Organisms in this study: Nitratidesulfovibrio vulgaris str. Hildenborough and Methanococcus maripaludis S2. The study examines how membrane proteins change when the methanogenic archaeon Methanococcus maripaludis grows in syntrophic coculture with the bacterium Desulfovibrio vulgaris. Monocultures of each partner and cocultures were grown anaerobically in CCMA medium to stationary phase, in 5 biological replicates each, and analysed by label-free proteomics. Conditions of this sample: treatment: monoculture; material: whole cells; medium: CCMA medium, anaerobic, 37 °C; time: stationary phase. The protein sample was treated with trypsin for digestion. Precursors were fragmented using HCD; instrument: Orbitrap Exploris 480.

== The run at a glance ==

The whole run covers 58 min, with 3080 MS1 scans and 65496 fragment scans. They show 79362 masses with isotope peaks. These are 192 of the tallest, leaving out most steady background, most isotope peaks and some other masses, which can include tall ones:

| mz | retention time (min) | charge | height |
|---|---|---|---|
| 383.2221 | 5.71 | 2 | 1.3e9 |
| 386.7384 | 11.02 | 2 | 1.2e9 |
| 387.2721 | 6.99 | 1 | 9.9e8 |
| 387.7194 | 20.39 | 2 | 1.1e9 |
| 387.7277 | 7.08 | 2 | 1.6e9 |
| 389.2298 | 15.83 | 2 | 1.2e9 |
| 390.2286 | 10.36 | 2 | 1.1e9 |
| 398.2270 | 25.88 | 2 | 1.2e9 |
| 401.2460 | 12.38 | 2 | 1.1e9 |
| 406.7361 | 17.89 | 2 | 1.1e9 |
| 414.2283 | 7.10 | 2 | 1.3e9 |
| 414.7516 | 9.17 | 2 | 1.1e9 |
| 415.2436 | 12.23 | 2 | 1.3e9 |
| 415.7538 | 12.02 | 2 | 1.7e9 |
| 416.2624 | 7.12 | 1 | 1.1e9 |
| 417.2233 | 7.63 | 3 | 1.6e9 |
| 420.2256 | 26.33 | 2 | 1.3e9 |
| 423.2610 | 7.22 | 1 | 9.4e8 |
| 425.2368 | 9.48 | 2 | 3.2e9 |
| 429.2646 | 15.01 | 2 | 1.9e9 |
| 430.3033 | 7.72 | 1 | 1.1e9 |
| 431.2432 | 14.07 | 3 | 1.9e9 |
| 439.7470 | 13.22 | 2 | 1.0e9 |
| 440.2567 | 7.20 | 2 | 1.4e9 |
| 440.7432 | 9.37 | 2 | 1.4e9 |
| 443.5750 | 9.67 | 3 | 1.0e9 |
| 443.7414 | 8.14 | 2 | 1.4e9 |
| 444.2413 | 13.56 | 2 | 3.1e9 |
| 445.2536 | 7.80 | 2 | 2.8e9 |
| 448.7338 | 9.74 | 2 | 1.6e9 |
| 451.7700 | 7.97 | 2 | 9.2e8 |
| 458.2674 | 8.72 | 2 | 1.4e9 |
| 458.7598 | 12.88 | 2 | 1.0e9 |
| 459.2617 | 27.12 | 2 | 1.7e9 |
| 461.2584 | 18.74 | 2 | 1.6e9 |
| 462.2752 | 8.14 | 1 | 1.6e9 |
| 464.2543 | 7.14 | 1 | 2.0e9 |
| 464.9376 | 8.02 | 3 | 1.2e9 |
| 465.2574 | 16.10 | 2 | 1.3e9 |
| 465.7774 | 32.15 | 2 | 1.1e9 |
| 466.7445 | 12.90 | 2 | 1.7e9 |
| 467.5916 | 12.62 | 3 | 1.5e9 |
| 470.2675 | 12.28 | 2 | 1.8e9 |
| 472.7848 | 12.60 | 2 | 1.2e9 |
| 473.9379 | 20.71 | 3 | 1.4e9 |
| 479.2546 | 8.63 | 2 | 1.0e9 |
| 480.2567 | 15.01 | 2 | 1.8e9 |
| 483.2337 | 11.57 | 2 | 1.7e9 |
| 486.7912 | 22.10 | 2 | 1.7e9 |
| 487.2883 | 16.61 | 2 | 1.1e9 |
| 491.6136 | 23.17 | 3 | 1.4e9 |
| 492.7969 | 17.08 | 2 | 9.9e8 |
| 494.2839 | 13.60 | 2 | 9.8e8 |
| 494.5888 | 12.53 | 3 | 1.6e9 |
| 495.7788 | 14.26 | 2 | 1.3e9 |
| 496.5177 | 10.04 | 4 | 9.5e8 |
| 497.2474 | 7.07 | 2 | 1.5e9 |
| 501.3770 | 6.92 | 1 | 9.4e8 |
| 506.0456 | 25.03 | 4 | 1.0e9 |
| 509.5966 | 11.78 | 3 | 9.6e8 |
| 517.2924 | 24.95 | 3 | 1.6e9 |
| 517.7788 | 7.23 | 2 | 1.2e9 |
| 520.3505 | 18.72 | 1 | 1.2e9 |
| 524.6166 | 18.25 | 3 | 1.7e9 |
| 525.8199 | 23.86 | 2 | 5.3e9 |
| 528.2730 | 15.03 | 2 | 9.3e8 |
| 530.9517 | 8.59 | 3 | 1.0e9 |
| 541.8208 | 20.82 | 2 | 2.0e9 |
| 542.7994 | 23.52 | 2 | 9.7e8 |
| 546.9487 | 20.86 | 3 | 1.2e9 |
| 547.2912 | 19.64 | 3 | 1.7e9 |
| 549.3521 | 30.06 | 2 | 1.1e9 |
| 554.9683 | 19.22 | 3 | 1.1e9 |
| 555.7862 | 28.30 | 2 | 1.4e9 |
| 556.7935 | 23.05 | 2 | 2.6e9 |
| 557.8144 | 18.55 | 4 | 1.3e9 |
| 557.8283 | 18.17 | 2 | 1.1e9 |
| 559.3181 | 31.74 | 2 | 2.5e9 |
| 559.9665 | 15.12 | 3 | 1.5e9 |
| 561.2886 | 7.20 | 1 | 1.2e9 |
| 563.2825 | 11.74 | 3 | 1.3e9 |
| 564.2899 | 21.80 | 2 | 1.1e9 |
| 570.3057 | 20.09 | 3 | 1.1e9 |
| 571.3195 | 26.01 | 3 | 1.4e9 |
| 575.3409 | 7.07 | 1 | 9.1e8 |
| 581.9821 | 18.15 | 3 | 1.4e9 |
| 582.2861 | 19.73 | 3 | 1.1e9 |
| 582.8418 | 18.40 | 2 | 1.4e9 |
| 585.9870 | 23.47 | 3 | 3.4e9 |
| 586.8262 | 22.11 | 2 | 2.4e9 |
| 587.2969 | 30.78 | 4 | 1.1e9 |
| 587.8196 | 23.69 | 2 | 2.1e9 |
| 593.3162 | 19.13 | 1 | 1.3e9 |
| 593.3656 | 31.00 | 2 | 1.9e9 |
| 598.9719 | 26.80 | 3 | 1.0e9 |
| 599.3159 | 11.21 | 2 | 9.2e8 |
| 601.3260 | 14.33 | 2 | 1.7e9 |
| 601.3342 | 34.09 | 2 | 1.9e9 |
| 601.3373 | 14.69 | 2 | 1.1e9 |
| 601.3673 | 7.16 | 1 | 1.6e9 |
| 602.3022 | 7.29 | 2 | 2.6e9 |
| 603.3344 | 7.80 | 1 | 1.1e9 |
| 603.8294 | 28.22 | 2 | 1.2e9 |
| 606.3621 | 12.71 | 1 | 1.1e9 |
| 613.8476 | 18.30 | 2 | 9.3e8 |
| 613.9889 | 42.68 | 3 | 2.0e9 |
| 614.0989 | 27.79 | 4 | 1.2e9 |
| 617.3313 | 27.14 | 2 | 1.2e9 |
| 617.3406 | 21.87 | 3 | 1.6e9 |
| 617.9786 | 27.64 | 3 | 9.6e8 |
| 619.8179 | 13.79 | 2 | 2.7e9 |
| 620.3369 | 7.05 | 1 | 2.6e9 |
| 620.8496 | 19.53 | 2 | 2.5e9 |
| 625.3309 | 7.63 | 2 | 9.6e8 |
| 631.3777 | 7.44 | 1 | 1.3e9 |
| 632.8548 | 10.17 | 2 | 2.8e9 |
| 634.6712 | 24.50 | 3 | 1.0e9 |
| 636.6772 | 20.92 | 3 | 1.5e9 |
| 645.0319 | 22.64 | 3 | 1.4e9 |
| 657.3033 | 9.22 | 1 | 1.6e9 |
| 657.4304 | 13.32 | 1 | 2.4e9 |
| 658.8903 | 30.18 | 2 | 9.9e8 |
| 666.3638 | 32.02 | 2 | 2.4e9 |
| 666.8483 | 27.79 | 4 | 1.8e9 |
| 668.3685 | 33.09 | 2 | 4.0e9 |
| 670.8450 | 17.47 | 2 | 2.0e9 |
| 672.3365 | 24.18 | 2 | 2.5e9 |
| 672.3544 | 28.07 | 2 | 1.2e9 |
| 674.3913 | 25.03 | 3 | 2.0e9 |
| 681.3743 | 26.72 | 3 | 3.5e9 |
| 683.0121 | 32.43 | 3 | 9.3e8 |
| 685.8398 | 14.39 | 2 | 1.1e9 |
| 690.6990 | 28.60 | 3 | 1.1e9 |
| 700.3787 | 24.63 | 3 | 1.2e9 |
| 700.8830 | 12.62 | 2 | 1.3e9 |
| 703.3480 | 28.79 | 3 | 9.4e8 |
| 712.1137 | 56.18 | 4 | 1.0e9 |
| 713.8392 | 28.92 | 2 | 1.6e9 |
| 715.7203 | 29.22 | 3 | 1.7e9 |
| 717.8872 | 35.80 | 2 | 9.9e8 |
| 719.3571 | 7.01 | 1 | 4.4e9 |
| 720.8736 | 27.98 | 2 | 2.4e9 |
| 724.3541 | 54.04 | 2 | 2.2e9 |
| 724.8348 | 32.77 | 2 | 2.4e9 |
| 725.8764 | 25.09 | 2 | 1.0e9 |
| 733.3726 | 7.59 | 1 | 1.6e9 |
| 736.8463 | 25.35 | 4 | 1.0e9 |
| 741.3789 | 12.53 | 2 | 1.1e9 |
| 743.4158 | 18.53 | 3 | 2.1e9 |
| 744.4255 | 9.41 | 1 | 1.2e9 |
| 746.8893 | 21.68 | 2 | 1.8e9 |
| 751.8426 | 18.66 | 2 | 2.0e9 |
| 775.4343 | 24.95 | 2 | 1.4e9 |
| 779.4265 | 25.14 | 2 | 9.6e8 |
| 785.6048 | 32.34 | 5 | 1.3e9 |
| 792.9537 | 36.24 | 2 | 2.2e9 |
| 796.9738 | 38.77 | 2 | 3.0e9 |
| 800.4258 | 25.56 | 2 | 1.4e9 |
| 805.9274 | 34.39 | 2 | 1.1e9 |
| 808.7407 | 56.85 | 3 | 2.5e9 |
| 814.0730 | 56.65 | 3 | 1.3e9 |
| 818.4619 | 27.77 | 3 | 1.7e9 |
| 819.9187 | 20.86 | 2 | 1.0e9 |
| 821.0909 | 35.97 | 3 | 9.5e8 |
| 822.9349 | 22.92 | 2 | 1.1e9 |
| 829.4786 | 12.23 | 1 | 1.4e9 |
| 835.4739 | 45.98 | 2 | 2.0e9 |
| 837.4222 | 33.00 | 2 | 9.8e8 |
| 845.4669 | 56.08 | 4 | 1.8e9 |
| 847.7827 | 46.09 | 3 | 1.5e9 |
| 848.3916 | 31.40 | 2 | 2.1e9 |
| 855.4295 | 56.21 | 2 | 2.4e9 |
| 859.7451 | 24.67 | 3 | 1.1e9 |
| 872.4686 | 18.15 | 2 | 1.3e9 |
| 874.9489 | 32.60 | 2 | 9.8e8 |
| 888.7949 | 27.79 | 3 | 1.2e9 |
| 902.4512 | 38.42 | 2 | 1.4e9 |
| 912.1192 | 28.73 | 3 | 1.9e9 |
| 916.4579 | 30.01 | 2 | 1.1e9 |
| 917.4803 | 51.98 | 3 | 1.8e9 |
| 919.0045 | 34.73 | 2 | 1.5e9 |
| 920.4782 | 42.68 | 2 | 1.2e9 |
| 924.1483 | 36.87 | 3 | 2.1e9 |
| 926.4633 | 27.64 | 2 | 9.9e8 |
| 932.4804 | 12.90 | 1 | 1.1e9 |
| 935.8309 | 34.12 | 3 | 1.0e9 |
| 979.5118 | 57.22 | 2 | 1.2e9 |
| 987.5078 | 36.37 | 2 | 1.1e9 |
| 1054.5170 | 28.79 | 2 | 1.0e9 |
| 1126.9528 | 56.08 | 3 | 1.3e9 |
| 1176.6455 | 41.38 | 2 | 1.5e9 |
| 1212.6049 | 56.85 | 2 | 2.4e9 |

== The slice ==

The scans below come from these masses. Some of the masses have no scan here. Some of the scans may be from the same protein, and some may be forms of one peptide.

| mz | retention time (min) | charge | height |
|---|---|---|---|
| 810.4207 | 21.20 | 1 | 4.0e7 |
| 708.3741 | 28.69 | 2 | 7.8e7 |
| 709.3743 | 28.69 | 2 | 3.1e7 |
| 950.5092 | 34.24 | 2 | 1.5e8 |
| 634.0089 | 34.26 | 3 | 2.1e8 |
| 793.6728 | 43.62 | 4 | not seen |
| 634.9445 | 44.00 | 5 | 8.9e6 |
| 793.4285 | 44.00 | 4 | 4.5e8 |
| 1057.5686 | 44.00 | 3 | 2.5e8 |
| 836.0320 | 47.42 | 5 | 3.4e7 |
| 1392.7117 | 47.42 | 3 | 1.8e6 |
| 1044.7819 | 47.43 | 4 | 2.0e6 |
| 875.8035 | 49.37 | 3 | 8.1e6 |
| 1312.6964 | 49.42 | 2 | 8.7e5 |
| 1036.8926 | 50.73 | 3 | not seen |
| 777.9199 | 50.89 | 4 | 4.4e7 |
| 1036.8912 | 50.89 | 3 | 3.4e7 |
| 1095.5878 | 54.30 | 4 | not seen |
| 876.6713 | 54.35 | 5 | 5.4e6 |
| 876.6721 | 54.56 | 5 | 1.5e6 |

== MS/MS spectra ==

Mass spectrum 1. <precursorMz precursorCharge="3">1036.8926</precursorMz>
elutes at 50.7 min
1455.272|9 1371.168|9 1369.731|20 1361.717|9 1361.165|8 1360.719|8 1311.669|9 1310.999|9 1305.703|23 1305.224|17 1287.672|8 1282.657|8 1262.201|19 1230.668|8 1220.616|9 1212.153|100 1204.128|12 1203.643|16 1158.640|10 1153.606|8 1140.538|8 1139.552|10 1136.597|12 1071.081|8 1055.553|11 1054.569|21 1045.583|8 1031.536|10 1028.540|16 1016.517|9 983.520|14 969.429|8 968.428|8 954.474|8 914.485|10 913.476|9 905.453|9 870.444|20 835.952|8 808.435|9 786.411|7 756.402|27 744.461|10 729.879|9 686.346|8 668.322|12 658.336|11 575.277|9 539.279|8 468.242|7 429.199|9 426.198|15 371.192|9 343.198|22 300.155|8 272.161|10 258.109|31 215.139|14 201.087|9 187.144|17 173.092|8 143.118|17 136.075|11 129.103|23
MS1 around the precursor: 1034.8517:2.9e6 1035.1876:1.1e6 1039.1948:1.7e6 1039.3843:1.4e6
Peptide matches:
- AEGIESVPANLKAALDELENNSVLKDALGK, fairly confident
From: Glutamine synthetase (glnA, O59648)
Peak annotations: 744.46 = y7; 1158.64 = y11; 1287.67 = y12; 1071.08 = y20++; 1212.15 = y23++; 1305.22 = y25++; 1369.73 = y26++; 201.09 = b2; 258.11 = b3; 371.19 = b4; 686.35 = b7; 129.10 = y1-H2O; 756.40 = y14-H2O++; 1203.64 = y23-NH3++; 1360.72 = y26-H2O++; 668.32 = b7-H2O; 173.09 = a2; 343.20 = a4; 658.34 = a7; 300.16 = EGI internal; 429.20 = EGIE internal

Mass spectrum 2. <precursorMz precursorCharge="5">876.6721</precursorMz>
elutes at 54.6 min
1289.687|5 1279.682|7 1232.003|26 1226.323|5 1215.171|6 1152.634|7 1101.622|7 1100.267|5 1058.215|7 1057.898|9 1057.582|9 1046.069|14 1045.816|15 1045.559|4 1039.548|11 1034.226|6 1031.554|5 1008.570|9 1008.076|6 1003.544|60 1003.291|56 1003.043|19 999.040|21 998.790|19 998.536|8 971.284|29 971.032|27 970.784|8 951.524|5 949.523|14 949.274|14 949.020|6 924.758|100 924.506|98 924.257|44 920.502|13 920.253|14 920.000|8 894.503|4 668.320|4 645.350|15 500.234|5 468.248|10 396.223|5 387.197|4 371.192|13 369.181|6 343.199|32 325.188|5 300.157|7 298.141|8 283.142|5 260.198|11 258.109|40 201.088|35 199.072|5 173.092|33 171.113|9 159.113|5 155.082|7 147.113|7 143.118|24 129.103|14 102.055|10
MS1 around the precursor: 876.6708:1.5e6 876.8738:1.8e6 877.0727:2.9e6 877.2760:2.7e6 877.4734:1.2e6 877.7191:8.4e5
Relative to scan 1, the neutral mass is about 1270.67 Da heavier. Recurring here: that scan's b2, b3 and b4.
Peptide matches:
- AEGIESVPANLKAALDELENNSVLKDALGKHIFENFIEIK, fairly confident
From: Glutamine synthetase (glnA, O59648)
Peak annotations: 147.11 = y1; 260.20 = y2; 1039.55 = y8; 1152.63 = y9; 1289.69 = y10; 645.35 = y10++; 951.52 = y16++; 1008.08 = y17++; 1215.17 = y21++; 1279.68 = y22++; 1057.58 = y28+++; 1100.27 = y29+++; 1232.00 = y33+++; 201.09 = b2; 258.11 = b3; 371.19 = b4; 500.23 = b5; 129.10 = y1-H2O; 668.32 = b7-H2O; 173.09 = a2; 343.20 = a4; 283.14 = PAN internal; 300.16 = EGI internal; 396.22 = PANL internal; 102.06 = E immonium; 1008.57 = y17++ iso1

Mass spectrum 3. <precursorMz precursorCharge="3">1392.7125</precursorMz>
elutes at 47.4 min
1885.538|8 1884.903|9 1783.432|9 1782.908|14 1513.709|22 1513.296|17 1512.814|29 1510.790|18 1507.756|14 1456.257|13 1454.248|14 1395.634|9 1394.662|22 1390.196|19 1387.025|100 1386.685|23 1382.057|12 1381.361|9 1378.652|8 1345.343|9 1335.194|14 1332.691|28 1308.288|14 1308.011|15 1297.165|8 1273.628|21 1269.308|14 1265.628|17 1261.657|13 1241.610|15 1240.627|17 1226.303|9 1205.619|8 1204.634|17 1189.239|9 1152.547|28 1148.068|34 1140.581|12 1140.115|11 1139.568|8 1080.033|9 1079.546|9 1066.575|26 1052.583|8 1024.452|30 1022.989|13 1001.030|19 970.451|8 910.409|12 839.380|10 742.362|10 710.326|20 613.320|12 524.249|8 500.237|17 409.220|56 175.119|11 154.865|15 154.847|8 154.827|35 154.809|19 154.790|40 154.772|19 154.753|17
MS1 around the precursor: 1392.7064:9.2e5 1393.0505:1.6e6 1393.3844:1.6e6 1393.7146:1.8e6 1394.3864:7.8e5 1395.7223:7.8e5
Peptide matches:
- AALDELENNSVLKDALGKHIFENFIEIKNAEWDSFR, confident
From: Glutamine synthetase (glnA, O59648)
Peak annotations: 175.12 = y1; 409.22 = y3; 524.25 = y4; 710.33 = y5; 839.38 = y6; 910.41 = y7; 1024.45 = y8; 1152.55 = y9; 1265.63 = y10; 1394.66 = y11; 1507.76 = y12; 1022.99 = y16++; 1079.55 = y17++; 1148.07 = y18++; 1240.63 = y20++; 1297.17 = y21++; 1332.69 = y22++; 1390.20 = y23++; 1454.25 = y24++; 1510.79 = y25++; 500.24 = b5; 613.32 = b6; 742.36 = b7; 970.45 = b9; 1066.58 = b20++; 1140.12 = b21++; 1204.63 = b22++; 1261.66 = b23++; 1335.19 = b24++; 1456.26 = b26++; 1512.81 = b27++; 1139.57 = y18-NH3++; 1001.03 = b19-H2O++; 1386.69 = p-H2O+++; 1387.03 = p-NH3+++

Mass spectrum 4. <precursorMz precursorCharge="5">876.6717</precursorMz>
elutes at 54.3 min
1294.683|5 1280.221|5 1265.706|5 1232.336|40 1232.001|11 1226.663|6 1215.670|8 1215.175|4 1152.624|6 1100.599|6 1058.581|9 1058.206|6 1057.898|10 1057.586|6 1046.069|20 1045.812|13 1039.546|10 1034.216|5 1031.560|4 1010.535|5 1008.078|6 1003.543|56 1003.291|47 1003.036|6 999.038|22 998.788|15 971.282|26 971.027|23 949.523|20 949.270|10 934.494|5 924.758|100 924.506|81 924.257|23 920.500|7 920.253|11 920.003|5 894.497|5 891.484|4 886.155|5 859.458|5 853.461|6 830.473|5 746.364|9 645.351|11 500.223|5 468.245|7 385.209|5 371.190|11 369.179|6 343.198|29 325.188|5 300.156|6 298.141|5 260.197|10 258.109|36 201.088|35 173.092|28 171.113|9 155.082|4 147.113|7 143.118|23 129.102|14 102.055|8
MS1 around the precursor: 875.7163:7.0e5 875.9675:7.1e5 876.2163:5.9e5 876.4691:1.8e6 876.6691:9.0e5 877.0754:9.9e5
The same precursor as scan 2 and at about the same time. The peaks in common include scan 2's y1, y2, y8, y9, y10++, y17++, y21++ and y33+++.
Peptide matches:
- AEGIESVPANLKAALDELENNSVLKDALGKHIFENFIEIK, fairly confident
From: Glutamine synthetase (glnA, O59648)
Peak annotations: 147.11 = y1; 260.20 = y2; 1039.55 = y8; 1152.62 = y9; 645.35 = y10++; 1008.08 = y17++; 1215.18 = y21++; 853.46 = y22+++; 1232.00 = y33+++; 201.09 = b2; 258.11 = b3; 371.19 = b4; 129.10 = y1-H2O; 1294.68 = b25-H2O++; 173.09 = a2; 343.20 = a4; 300.16 = EGI internal; 102.06 = E immonium; 1215.67 = y21++ iso1; 1232.34 = y33+++ iso1

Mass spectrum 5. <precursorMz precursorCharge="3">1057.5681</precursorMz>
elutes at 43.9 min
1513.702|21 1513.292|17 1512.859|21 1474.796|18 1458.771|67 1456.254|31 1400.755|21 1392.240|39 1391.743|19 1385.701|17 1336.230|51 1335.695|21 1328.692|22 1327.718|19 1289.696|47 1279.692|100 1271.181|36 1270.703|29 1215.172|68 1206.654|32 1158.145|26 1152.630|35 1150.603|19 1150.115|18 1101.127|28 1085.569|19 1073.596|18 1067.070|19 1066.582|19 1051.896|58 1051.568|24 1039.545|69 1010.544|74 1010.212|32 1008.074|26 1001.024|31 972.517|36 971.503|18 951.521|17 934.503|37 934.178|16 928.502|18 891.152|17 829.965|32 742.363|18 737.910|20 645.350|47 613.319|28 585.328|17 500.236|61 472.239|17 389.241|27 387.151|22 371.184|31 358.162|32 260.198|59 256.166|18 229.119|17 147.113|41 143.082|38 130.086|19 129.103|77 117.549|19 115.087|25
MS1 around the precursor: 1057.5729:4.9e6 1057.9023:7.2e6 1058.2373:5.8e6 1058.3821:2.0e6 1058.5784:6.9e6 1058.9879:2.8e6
Compared with scan 3, this peptide measures about 1005.43 Da lighter. The peaks in common include scan 3's b5, b6, b7, b20++ and b26++. Shifted by that mass, divided by the ion's charge: scan 3's y9 to 147.11 (y1 here), y10 to 260.20 (y2 here), y18++ to 645.35 (y10++ here), y20++ to 737.91 (y12++ here), y22++ to 829.97 (y14++ here).
Peptide matches:
- AALDELENNSVLKDALGKHIFENFIEIK, confident
From: Glutamine synthetase (glnA, O59648)
Peak annotations: 147.11 = y1; 260.20 = y2; 389.24 = y3; 1039.55 = y8; 1152.63 = y9; 1289.70 = y10; 645.35 = y10++; 1474.80 = y12; 737.91 = y12++; 829.97 = y14++; 951.52 = y16++; 1008.07 = y17++; 1101.13 = y19++; 1158.15 = y20++; 1215.17 = y21++; 1279.69 = y22++; 1336.23 = y23++; 1400.76 = y24++; 972.52 = y25+++; 1010.21 = y26+++; 143.08 = b2; 256.17 = b3; 500.24 = b5; 613.32 = b6; 742.36 = b7; 1066.58 = b20++; 1391.74 = b25++; 1456.25 = b26++; 129.10 = y1-H2O; 130.09 = y1-NH3; 1206.65 = y21-NH3++; 1271.18 = y22-NH3++; 1327.72 = y23-NH3++; 1392.24 = y24-NH3++; 1001.02 = b19-H2O++; 115.09 = a2; 472.24 = a5; 585.33 = a6; 1051.57 = p-H2O+++; 1051.90 = p-NH3+++; 229.12 = LD internal; 358.16 = LDE internal; 1010.54 = y26+++ iso1

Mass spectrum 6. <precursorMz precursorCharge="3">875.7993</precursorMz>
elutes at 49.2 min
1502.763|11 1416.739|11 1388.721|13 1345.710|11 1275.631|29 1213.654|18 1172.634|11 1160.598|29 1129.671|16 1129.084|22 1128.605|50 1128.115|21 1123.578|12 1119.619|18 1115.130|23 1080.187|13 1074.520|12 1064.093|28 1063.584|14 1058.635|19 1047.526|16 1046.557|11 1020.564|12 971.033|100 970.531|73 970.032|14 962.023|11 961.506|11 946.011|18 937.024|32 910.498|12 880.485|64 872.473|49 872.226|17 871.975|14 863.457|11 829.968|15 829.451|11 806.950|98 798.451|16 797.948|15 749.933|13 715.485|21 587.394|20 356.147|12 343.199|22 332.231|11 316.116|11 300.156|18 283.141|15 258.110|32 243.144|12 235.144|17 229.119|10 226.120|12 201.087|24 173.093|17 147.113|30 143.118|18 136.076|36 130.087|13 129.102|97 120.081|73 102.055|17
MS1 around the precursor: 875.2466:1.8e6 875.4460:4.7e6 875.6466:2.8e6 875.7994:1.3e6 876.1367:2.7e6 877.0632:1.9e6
Peptide matches:
- AEGIESVPANLKAALDELEN[Deamidated]NSVLK, doubtful
- AEGIESVPANLKAALDELENN[Deamidated]SVLK, doubtful
Positional isomers that this scan does not fully resolve.
From: Glutamine synthetase (glnA, O59648), if the peptide is right
Peak annotations (best match): 147.11 = y1; 1046.56 = y9; 1345.71 = y12; 1416.74 = y13; 829.45 = y15++; 970.53 = y18++; 1063.58 = y20++; 1128.12 = y21++; 201.09 = b2; 258.11 = b3; 129.10 = y1-H2O; 130.09 = y1-NH3; 961.51 = y18-H2O++; 962.02 = y18-NH3++; 173.09 = a2; 102.06 = E immonium; 971.03 = y18++ iso1; 1064.09 = y20++ iso1

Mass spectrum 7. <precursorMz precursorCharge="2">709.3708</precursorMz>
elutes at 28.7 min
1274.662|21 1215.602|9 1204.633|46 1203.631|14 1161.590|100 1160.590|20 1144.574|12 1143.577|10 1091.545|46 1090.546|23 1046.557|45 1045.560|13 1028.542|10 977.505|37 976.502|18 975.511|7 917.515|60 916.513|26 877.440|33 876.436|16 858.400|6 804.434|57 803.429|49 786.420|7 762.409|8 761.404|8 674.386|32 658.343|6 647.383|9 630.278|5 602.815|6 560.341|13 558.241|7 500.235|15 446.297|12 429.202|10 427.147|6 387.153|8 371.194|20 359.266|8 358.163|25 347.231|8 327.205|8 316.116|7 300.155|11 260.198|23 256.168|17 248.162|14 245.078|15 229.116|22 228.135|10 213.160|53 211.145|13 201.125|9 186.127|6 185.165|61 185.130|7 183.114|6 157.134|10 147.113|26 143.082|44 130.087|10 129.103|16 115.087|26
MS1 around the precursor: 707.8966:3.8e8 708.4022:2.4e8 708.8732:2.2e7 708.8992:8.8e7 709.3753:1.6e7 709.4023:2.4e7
Peptide matches:
- AALDELENNSVLK selected as M+2, fairly confident
From: Glutamine synthetase (glnA, O59648)
Peak annotations: 147.11 = y1; 260.20 = y2; 359.27 = y3; 446.30 = y4; 560.34 = y5; 674.39 = y6; 803.43 = y7; 916.51 = y8; 1045.56 = y9; 1160.59 = y10; 143.08 = b2; 256.17 = b3; 371.19 = b4; 500.24 = b5; 129.10 = y1-H2O; 130.09 = y1-NH3; 1028.54 = y9-NH3; 115.09 = a2; 300.16 = ALD internal; 358.16 = LDE internal; 429.20 = ALDE internal; 804.43 = y7 iso1; 917.52 = y8 iso1; 1046.56 = y9 iso1; 1161.59 = y10 iso1

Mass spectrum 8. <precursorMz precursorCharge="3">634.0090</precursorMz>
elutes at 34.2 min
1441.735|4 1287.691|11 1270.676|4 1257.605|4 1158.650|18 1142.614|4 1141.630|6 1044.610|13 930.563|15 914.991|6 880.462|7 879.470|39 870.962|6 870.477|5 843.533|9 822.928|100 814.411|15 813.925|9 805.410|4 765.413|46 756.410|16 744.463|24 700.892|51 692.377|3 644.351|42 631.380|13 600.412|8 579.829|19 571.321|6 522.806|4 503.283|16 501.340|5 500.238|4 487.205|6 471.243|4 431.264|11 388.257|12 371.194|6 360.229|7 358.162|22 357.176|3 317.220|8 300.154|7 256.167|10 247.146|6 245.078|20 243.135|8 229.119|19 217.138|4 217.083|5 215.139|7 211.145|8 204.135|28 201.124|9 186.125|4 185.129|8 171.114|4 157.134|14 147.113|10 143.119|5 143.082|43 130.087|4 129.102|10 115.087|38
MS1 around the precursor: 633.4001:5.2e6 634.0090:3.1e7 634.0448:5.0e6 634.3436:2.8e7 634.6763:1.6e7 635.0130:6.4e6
Relative to scan 1, this peptide measures about 1208.65 Da lighter. The peaks in common include scan 1's y7, y11 and y12. Shifted by that mass, divided by the ion's charge: that scan's y25++ to 700.89 (y13++ here), y26++ to 765.41 (y14++ here).
Peptide matches:
- AALDELENNSVLKDALGK, confident
From: Glutamine synthetase (glnA, O59648)
Peak annotations: 147.11 = y1; 204.14 = y2; 317.22 = y3; 388.26 = y4; 503.28 = y5; 631.38 = y6; 744.46 = y7; 843.53 = y8; 930.56 = y9; 1044.61 = y10; 522.81 = y10++; 1158.65 = y11; 579.83 = y11++; 1287.69 = y12; 644.35 = y12++; 700.89 = y13++; 765.41 = y14++; 822.93 = y15++; 879.47 = y16++; 914.99 = y17++; 143.08 = b2; 256.17 = b3; 371.19 = b4; 500.24 = b5; 129.10 = y1-H2O; 130.09 = y1-NH3; 186.13 = y2-H2O; 1141.63 = y11-NH3; 571.32 = y11-NH3++; 1270.68 = y12-NH3; 692.38 = y13-NH3++; 756.41 = y14-H2O++; 813.93 = y15-H2O++; 814.41 = y15-NH3++; 870.96 = y16-NH3++; 115.09 = a2; 143.12 = LG-CO internal; 157.13 = AL-CO internal; 171.11 = LG internal; 185.13 = AL internal; 201.12 = LD-CO internal; 215.14 = EL-CO internal; 217.08 = DE-CO internal; 229.12 = LD internal; 243.14 = EL internal; 245.08 = DE internal; 300.15 = ALD internal; 357.18 = LEN internal; 358.16 = LDE internal; 471.24 = LDEL internal; 487.21 = DELE internal

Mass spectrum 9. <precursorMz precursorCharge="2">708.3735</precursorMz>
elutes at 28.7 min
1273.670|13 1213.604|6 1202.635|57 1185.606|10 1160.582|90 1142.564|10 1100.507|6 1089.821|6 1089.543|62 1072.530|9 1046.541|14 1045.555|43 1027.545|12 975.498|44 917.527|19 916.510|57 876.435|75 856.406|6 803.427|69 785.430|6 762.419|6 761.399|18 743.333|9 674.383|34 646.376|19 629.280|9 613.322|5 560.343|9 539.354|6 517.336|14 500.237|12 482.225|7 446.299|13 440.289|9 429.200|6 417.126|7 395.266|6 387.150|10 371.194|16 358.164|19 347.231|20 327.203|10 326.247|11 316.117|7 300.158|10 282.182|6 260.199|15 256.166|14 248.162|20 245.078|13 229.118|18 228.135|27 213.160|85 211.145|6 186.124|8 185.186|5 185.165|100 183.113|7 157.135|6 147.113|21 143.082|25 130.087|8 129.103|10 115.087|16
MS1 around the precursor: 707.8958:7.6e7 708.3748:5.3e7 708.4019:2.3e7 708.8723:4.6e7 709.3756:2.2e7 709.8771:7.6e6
Relative to scan 8, this peptide measures about 484.27 Da lighter. Recurring here: scan 8's b2, b3, b4, b5 and y1. Shifted by that mass: scan 8's y9 to 446.30 (y4 here), y10 to 560.34 (y5 here), y11 to 674.38 (y6 here), y12 to 803.43 (y7 here).
Peptide matches:
- AALDELENNSVLK, confident
From: Glutamine synthetase (glnA, O59648)
Peak annotations: 147.11 = y1; 260.20 = y2; 446.30 = y4; 560.34 = y5; 674.38 = y6; 803.43 = y7; 916.51 = y8; 1045.56 = y9; 1160.58 = y10; 1273.67 = y11; 143.08 = b2; 256.17 = b3; 371.19 = b4; 500.24 = b5; 613.32 = b6; 856.41 = b8; 129.10 = y1-H2O; 130.09 = y1-NH3; 1027.55 = y9-H2O; 1142.56 = y10-H2O; 482.23 = b5-H2O; 115.09 = a2; 300.16 = ALD internal; 358.16 = LDE internal; 429.20 = ALDE internal
Apparently also in the isolation window: LVLNVDDEGIVTK (2+), giving 213.16 = b2; 248.16 = y2; 326.25 = b3; 347.23 = y3; 440.29 = b4; 517.34 = y5; 539.35 = b5; 646.38 = y6; 876.44 = y8; 975.50 = y9; 1089.54 = y10; 1202.64 = y11

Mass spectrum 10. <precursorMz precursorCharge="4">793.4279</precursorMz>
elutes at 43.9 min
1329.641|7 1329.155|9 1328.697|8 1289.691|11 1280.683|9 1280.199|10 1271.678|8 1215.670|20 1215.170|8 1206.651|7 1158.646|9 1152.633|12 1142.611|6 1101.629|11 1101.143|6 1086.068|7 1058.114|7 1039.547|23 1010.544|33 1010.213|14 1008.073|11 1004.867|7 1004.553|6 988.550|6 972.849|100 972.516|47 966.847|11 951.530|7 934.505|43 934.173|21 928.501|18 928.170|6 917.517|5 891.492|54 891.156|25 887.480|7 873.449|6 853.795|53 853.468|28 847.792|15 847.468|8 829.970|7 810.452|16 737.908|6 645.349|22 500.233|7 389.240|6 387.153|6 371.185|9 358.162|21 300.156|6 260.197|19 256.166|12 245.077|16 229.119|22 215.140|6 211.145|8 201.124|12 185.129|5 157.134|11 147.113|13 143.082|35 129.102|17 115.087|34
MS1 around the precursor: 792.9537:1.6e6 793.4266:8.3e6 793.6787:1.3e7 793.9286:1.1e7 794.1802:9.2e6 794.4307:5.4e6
Same neutral mass as scan 5, in a different charge state and at about the same time. The peaks in common include scan 5's y10++, y12++, y14++, y16++, y17++, y21++, y25+++ and y26+++.
Peptide matches:
- AALDELENNSVLKDALGKHIFENFIEIK, confident
From: Glutamine synthetase (glnA, O59648)
Peak annotations: 147.11 = y1; 260.20 = y2; 389.24 = y3; 1039.55 = y8; 1152.63 = y9; 1289.69 = y10; 645.35 = y10++; 737.91 = y12++; 829.97 = y14++; 887.48 = y15++; 951.53 = y16++; 1008.07 = y17++; 1215.17 = y21++; 810.45 = y21+++; 853.47 = y22+++; 891.16 = y23+++; 934.17 = y24+++; 972.52 = y25+++; 1010.21 = y26+++; 143.08 = b2; 256.17 = b3; 500.23 = b5; 129.10 = y1-H2O; 1271.68 = y10-H2O; 1206.65 = y21-NH3++; 115.09 = a2; 157.13 = AL-CO internal; 185.13 = AL internal; 201.12 = LD-CO internal; 229.12 = LD internal; 245.08 = DE internal; 300.16 = ALD internal; 358.16 = LDE internal; 853.80 = y22+++ iso1; 891.49 = y23+++ iso1; 934.51 = y24+++ iso1; 972.85 = y25+++ iso1; 1010.54 = y26+++ iso1; 1215.67 = y21++ iso1

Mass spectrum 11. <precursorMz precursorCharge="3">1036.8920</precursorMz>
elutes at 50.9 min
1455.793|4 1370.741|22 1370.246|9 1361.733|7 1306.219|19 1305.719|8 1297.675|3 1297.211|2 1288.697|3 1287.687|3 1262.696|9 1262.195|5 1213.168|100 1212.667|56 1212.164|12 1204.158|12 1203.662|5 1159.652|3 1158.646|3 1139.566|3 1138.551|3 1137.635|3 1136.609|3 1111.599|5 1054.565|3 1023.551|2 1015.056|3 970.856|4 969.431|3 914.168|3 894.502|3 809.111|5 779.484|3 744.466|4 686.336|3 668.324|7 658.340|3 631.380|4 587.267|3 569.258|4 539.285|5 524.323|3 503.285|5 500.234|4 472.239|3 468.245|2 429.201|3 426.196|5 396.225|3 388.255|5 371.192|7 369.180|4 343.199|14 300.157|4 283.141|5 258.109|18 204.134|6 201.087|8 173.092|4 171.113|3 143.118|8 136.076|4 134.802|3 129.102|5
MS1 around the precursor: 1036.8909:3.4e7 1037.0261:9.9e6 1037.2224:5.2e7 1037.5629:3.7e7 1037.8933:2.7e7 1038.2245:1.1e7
Same precursor as scan 1 and at about the same time. Recurring here: that scan's b2, b3, b4, b7, y7, y11, y12 and y23++.
Peptide matches:
- AEGIESVPANLKAALDELENNSVLKDALGK, fairly confident
From: Glutamine synthetase (glnA, O59648)
Peak annotations: 204.13 = y2; 388.26 = y4; 503.29 = y5; 631.38 = y6; 744.47 = y7; 1158.65 = y11; 1287.69 = y12; 1212.16 = y23++; 201.09 = b2; 258.11 = b3; 371.19 = b4; 500.23 = b5; 587.27 = b6; 686.34 = b7; 129.10 = y1-H2O; 1203.66 = y23-NH3++; 569.26 = b6-H2O; 668.32 = b7-H2O; 173.09 = a2; 343.20 = a4; 472.24 = a5; 658.34 = a7; 283.14 = PAN internal; 300.16 = EGI internal; 396.23 = PANL internal; 429.20 = EGIE internal; 524.32 = PANLK internal; 1159.65 = y11 iso1; 1204.16 = y23-NH3++ iso1; 1288.70 = y12 iso1

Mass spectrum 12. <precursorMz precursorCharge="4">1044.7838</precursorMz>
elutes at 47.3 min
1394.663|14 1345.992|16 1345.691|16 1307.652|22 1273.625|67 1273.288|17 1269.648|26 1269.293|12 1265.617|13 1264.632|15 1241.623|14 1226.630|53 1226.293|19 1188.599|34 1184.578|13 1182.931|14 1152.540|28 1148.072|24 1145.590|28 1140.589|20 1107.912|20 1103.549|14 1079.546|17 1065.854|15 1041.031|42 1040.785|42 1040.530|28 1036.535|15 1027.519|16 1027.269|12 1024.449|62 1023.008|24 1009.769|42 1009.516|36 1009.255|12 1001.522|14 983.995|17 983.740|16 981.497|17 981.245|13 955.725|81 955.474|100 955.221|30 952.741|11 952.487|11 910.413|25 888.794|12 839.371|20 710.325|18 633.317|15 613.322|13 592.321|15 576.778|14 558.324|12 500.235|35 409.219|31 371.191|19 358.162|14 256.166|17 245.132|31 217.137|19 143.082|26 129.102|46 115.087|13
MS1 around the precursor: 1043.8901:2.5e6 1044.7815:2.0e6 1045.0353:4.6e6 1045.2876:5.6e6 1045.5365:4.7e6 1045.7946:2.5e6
The same neutral mass as scan 3, in a different charge state and at about the same time. The peaks in common include scan 3's y7, y8, y9, y10, y11, y16++, y17++ and y18++.
Peptide matches:
- AALDELENNSVLKDALGKHIFENFIEIKNAEWDSFR, confident
From: Glutamine synthetase (glnA, O59648)
Peak annotations: 409.22 = y3; 710.33 = y5; 839.37 = y6; 910.41 = y7; 1024.45 = y8; 1152.54 = y9; 576.78 = y9++; 1265.62 = y10; 633.32 = y10++; 1394.66 = y11; 1023.01 = y16++; 1079.55 = y17++; 1148.07 = y18++; 888.79 = y22+++; 1040.53 = y26+++; 1145.59 = y29+++; 1188.60 = y30+++; 1226.29 = y31+++; 1269.29 = y32+++; 1307.65 = y33+++; 143.08 = b2; 256.17 = b3; 371.19 = b4; 500.24 = b5; 613.32 = b6; 1269.65 = b12; 1001.52 = b19-NH3++; 115.09 = a2; 358.16 = LDE internal; 1226.63 = y31+++ iso1

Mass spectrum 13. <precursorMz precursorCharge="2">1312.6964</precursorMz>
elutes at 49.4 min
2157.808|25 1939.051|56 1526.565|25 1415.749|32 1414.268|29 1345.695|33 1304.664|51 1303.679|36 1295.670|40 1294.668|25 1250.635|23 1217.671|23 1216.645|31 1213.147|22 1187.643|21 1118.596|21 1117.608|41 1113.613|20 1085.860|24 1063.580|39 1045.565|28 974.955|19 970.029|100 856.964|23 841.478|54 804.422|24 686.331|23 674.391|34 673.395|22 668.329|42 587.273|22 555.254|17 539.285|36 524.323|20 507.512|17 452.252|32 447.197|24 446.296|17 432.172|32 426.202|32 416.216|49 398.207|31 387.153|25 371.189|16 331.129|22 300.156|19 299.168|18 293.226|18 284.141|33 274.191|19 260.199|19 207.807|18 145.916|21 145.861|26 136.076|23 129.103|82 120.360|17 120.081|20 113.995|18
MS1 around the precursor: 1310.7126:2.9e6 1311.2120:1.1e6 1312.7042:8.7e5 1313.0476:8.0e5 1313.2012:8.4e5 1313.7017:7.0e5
Relative to scan 11, this peptide measures about 484.28 Da lighter. The peaks in common include that scan's b4, b6 and b7. Moved by the same mass, divided by the ion's charge: that scan's y23++ to 970.03 (y18++ here).
Peptide matches:
- AEGIESVPANLKAALDELENNSVLK, fairly confident
From: Glutamine synthetase (glnA, O59648)
Peak annotations: 260.20 = y2; 446.30 = y4; 674.39 = y6; 1045.57 = y9; 1415.75 = y13; 1939.05 = y18; 970.03 = y18++; 371.19 = b4; 587.27 = b6; 686.33 = b7; 129.10 = y1-H2O; 1118.60 = y21-H2O++; 668.33 = b7-H2O; 1303.68 = p-H2O++; 300.16 = EGI internal; 524.32 = PANLK internal

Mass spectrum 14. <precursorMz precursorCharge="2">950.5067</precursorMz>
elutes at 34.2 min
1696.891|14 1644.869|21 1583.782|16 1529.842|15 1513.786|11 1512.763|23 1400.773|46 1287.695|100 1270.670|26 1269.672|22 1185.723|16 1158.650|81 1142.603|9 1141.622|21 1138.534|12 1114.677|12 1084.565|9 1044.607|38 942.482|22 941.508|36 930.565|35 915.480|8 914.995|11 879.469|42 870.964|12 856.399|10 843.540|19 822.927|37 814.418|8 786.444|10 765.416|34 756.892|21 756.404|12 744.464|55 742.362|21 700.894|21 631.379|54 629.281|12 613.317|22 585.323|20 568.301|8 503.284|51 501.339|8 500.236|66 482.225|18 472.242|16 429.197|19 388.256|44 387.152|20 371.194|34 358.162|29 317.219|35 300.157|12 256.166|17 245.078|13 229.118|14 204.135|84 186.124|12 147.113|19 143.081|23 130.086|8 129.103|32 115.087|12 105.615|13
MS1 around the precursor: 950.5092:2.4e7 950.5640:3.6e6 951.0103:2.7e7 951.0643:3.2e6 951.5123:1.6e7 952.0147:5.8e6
Same neutral mass as scan 8, at another charge and at about the same time. Shared peaks include that scan's y10, y11, y12, y13++, y14++, y15++, y16++ and y17++.
Peptide matches:
- AALDELENNSVLKDALGK, confident
From: Glutamine synthetase (glnA, O59648)
Peak annotations: 147.11 = y1; 204.14 = y2; 317.22 = y3; 388.26 = y4; 503.28 = y5; 631.38 = y6; 744.46 = y7; 843.54 = y8; 930.57 = y9; 1044.61 = y10; 1158.65 = y11; 1287.70 = y12; 1400.77 = y13; 700.89 = y13++; 765.42 = y14++; 822.93 = y15++; 879.47 = y16++; 915.00 = y17++; 143.08 = b2; 256.17 = b3; 371.19 = b4; 500.24 = b5; 613.32 = b6; 742.36 = b7; 856.40 = b8; 1512.76 = b14; 1583.78 = b15; 1696.89 = b16; 129.10 = y1-H2O; 130.09 = y1-NH3; 186.12 = y2-H2O; 1141.62 = y11-NH3; 1269.67 = y12-H2O; 1270.67 = y12-NH3; 756.40 = y14-H2O++; 814.42 = y15-NH3++; 870.96 = y16-NH3++; 482.23 = b5-H2O; 1138.53 = b11-H2O; 115.09 = a2; 472.24 = a5; 585.32 = a6; 941.51 = p-H2O++; 229.12 = LD internal; 245.08 = DE internal; 300.16 = ALD internal; 358.16 = LDE internal; 429.20 = ALDE internal

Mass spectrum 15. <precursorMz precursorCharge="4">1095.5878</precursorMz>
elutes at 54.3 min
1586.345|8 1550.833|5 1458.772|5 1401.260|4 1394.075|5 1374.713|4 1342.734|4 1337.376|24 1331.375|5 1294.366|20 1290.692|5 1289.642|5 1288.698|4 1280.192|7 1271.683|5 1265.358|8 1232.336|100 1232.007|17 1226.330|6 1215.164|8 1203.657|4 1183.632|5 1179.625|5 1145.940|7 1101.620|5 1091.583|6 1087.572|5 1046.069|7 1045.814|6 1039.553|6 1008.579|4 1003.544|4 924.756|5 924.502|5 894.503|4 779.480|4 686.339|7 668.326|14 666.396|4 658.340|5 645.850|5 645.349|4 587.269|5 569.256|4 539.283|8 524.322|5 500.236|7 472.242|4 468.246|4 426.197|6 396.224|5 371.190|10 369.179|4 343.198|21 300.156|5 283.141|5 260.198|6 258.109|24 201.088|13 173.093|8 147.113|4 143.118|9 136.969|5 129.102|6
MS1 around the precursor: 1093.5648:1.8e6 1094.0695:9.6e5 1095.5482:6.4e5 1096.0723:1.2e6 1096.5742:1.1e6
Same neutral mass as scan 4, at another charge and at about the same time. The peaks in common include that scan's b3, b4, y1, y2, y8, y10++, y21++ and y33+++.
Peptide matches:
- AEGIESVPANLKAALDELENNSVLKDALGKHIFENFIEIK, fairly confident
From: Glutamine synthetase (glnA, O59648)
Peak annotations: 147.11 = y1; 260.20 = y2; 1039.55 = y8; 645.35 = y10++; 1215.16 = y21++; 1232.01 = y33+++; 201.09 = b2; 258.11 = b3; 371.19 = b4; 500.24 = b5; 587.27 = b6; 686.34 = b7; 129.10 = y1-H2O; 1271.68 = y10-H2O; 569.26 = b6-H2O; 668.33 = b7-H2O; 173.09 = a2; 343.20 = a4; 472.24 = a5; 658.34 = a7; 283.14 = PAN internal; 300.16 = EGI internal; 396.22 = PANL internal; 524.32 = PANLK internal; 645.85 = y10++ iso1

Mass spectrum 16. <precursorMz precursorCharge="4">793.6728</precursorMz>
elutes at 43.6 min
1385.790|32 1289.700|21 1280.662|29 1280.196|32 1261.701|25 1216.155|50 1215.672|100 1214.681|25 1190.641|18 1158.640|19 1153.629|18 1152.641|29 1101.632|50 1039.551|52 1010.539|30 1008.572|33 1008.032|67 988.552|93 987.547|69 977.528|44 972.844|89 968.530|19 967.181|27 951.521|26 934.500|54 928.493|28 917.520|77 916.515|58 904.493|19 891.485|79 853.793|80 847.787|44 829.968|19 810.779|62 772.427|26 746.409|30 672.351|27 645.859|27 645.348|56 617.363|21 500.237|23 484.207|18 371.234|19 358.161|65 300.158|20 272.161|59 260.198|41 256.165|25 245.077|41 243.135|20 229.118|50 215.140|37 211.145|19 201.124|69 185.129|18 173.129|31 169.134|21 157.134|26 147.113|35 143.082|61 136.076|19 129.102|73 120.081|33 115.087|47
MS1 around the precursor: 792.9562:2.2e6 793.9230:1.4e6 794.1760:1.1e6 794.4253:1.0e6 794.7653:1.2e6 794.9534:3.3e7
Against scan 10, this peptide measures about 0.98 Da heavier. The peaks in common include scan 10's y1, y2, y8, y9, y10, y10++, y14++ and y16++. Moved by the same mass, divided by the ion's charge: scan 10's y21++ to 1215.67, y21+++ to 810.78, y22+++ to 853.79, y23+++ to 891.49, y24+++ to 934.50.
Peptide matches:
- AALDELENN[Deamidated]SVLKDALGKHIFENFIEIK, leaning
- AALDELEN[Deamidated]NSVLKDALGKHIFENFIEIK, doubtful
Positional isomers that this scan does not fully resolve.
From: Glutamine synthetase (glnA, O59648), if the peptide is right
Peak annotations (best match): 147.11 = y1; 260.20 = y2; 1039.55 = y8; 1152.64 = y9; 1289.70 = y10; 645.35 = y10++; 829.97 = y14++; 951.52 = y16++; 1158.64 = y20++; 1215.67 = y21++; 810.78 = y21+++; 1280.20 = y22++; 853.79 = y22+++; 891.49 = y23+++; 934.50 = y24+++; 972.84 = y25+++; 143.08 = b2; 256.17 = b3; 500.24 = b5; 1010.54 = b19++; 928.49 = b25+++; 129.10 = y1-H2O; 371.23 = y3-H2O; 746.41 = y6-NH3; 115.09 = a2; 157.13 = AL-CO internal; 185.13 = AL internal; 201.12 = LD-CO internal; 215.14 = EL-CO internal; 229.12 = LD internal; 243.14 = EL internal; 245.08 = DE internal; 300.16 = ALD internal; 358.16 = LDE internal; 120.08 = F immonium

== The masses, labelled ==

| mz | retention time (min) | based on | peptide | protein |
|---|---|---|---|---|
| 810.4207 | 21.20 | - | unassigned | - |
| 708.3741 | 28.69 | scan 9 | AALDELENNSVLK | glnA |
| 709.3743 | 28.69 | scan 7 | AALDELENNSVLK selected as M+2 | glnA |
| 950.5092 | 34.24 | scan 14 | AALDELENNSVLKDALGK | glnA |
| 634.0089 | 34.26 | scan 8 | AALDELENNSVLKDALGK | glnA |
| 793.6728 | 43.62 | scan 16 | AALDELENN[Deamidated]SVLKDALGKHIFENFIEIK (uncertain) | glnA, if the peptide is right |
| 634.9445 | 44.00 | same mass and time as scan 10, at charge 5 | AALDELENNSVLKDALGKHIFENFIEIK | glnA |
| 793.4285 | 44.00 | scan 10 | AALDELENNSVLKDALGKHIFENFIEIK | glnA |
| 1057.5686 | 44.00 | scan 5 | AALDELENNSVLKDALGKHIFENFIEIK | glnA |
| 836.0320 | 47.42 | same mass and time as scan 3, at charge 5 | AALDELENNSVLKDALGKHIFENFIEIKNAEWDSFR | glnA |
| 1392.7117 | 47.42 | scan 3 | AALDELENNSVLKDALGKHIFENFIEIKNAEWDSFR | glnA |
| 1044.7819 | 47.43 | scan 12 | AALDELENNSVLKDALGKHIFENFIEIKNAEWDSFR | glnA |
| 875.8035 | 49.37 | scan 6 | AEGIESVPANLKAALDELEN[Deamidated]NSVLK (only a guess) | glnA, if the peptide is right |
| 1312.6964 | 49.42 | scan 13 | AEGIESVPANLKAALDELENNSVLK | glnA |
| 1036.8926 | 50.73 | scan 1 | AEGIESVPANLKAALDELENNSVLKDALGK | glnA |
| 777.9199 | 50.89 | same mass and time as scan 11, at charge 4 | AEGIESVPANLKAALDELENNSVLKDALGK | glnA |
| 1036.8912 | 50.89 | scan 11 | AEGIESVPANLKAALDELENNSVLKDALGK | glnA |
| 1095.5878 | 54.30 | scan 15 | AEGIESVPANLKAALDELENNSVLKDALGKHIFENFIEIK | glnA |
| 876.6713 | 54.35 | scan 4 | AEGIESVPANLKAALDELENNSVLKDALGKHIFENFIEIK | glnA |
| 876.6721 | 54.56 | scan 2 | AEGIESVPANLKAALDELENNSVLKDALGKHIFENFIEIK | glnA |

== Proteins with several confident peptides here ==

- Scans 1, 2, 3, 4, 5, 7, 8, 9, 10, 11, 12, 13, 14 and 15: 7 peptides of Glutamine synthetase (glnA, O59648). These scans cover residues 385-432 of its 446 residues. Scans 6 and 16 may belong here too.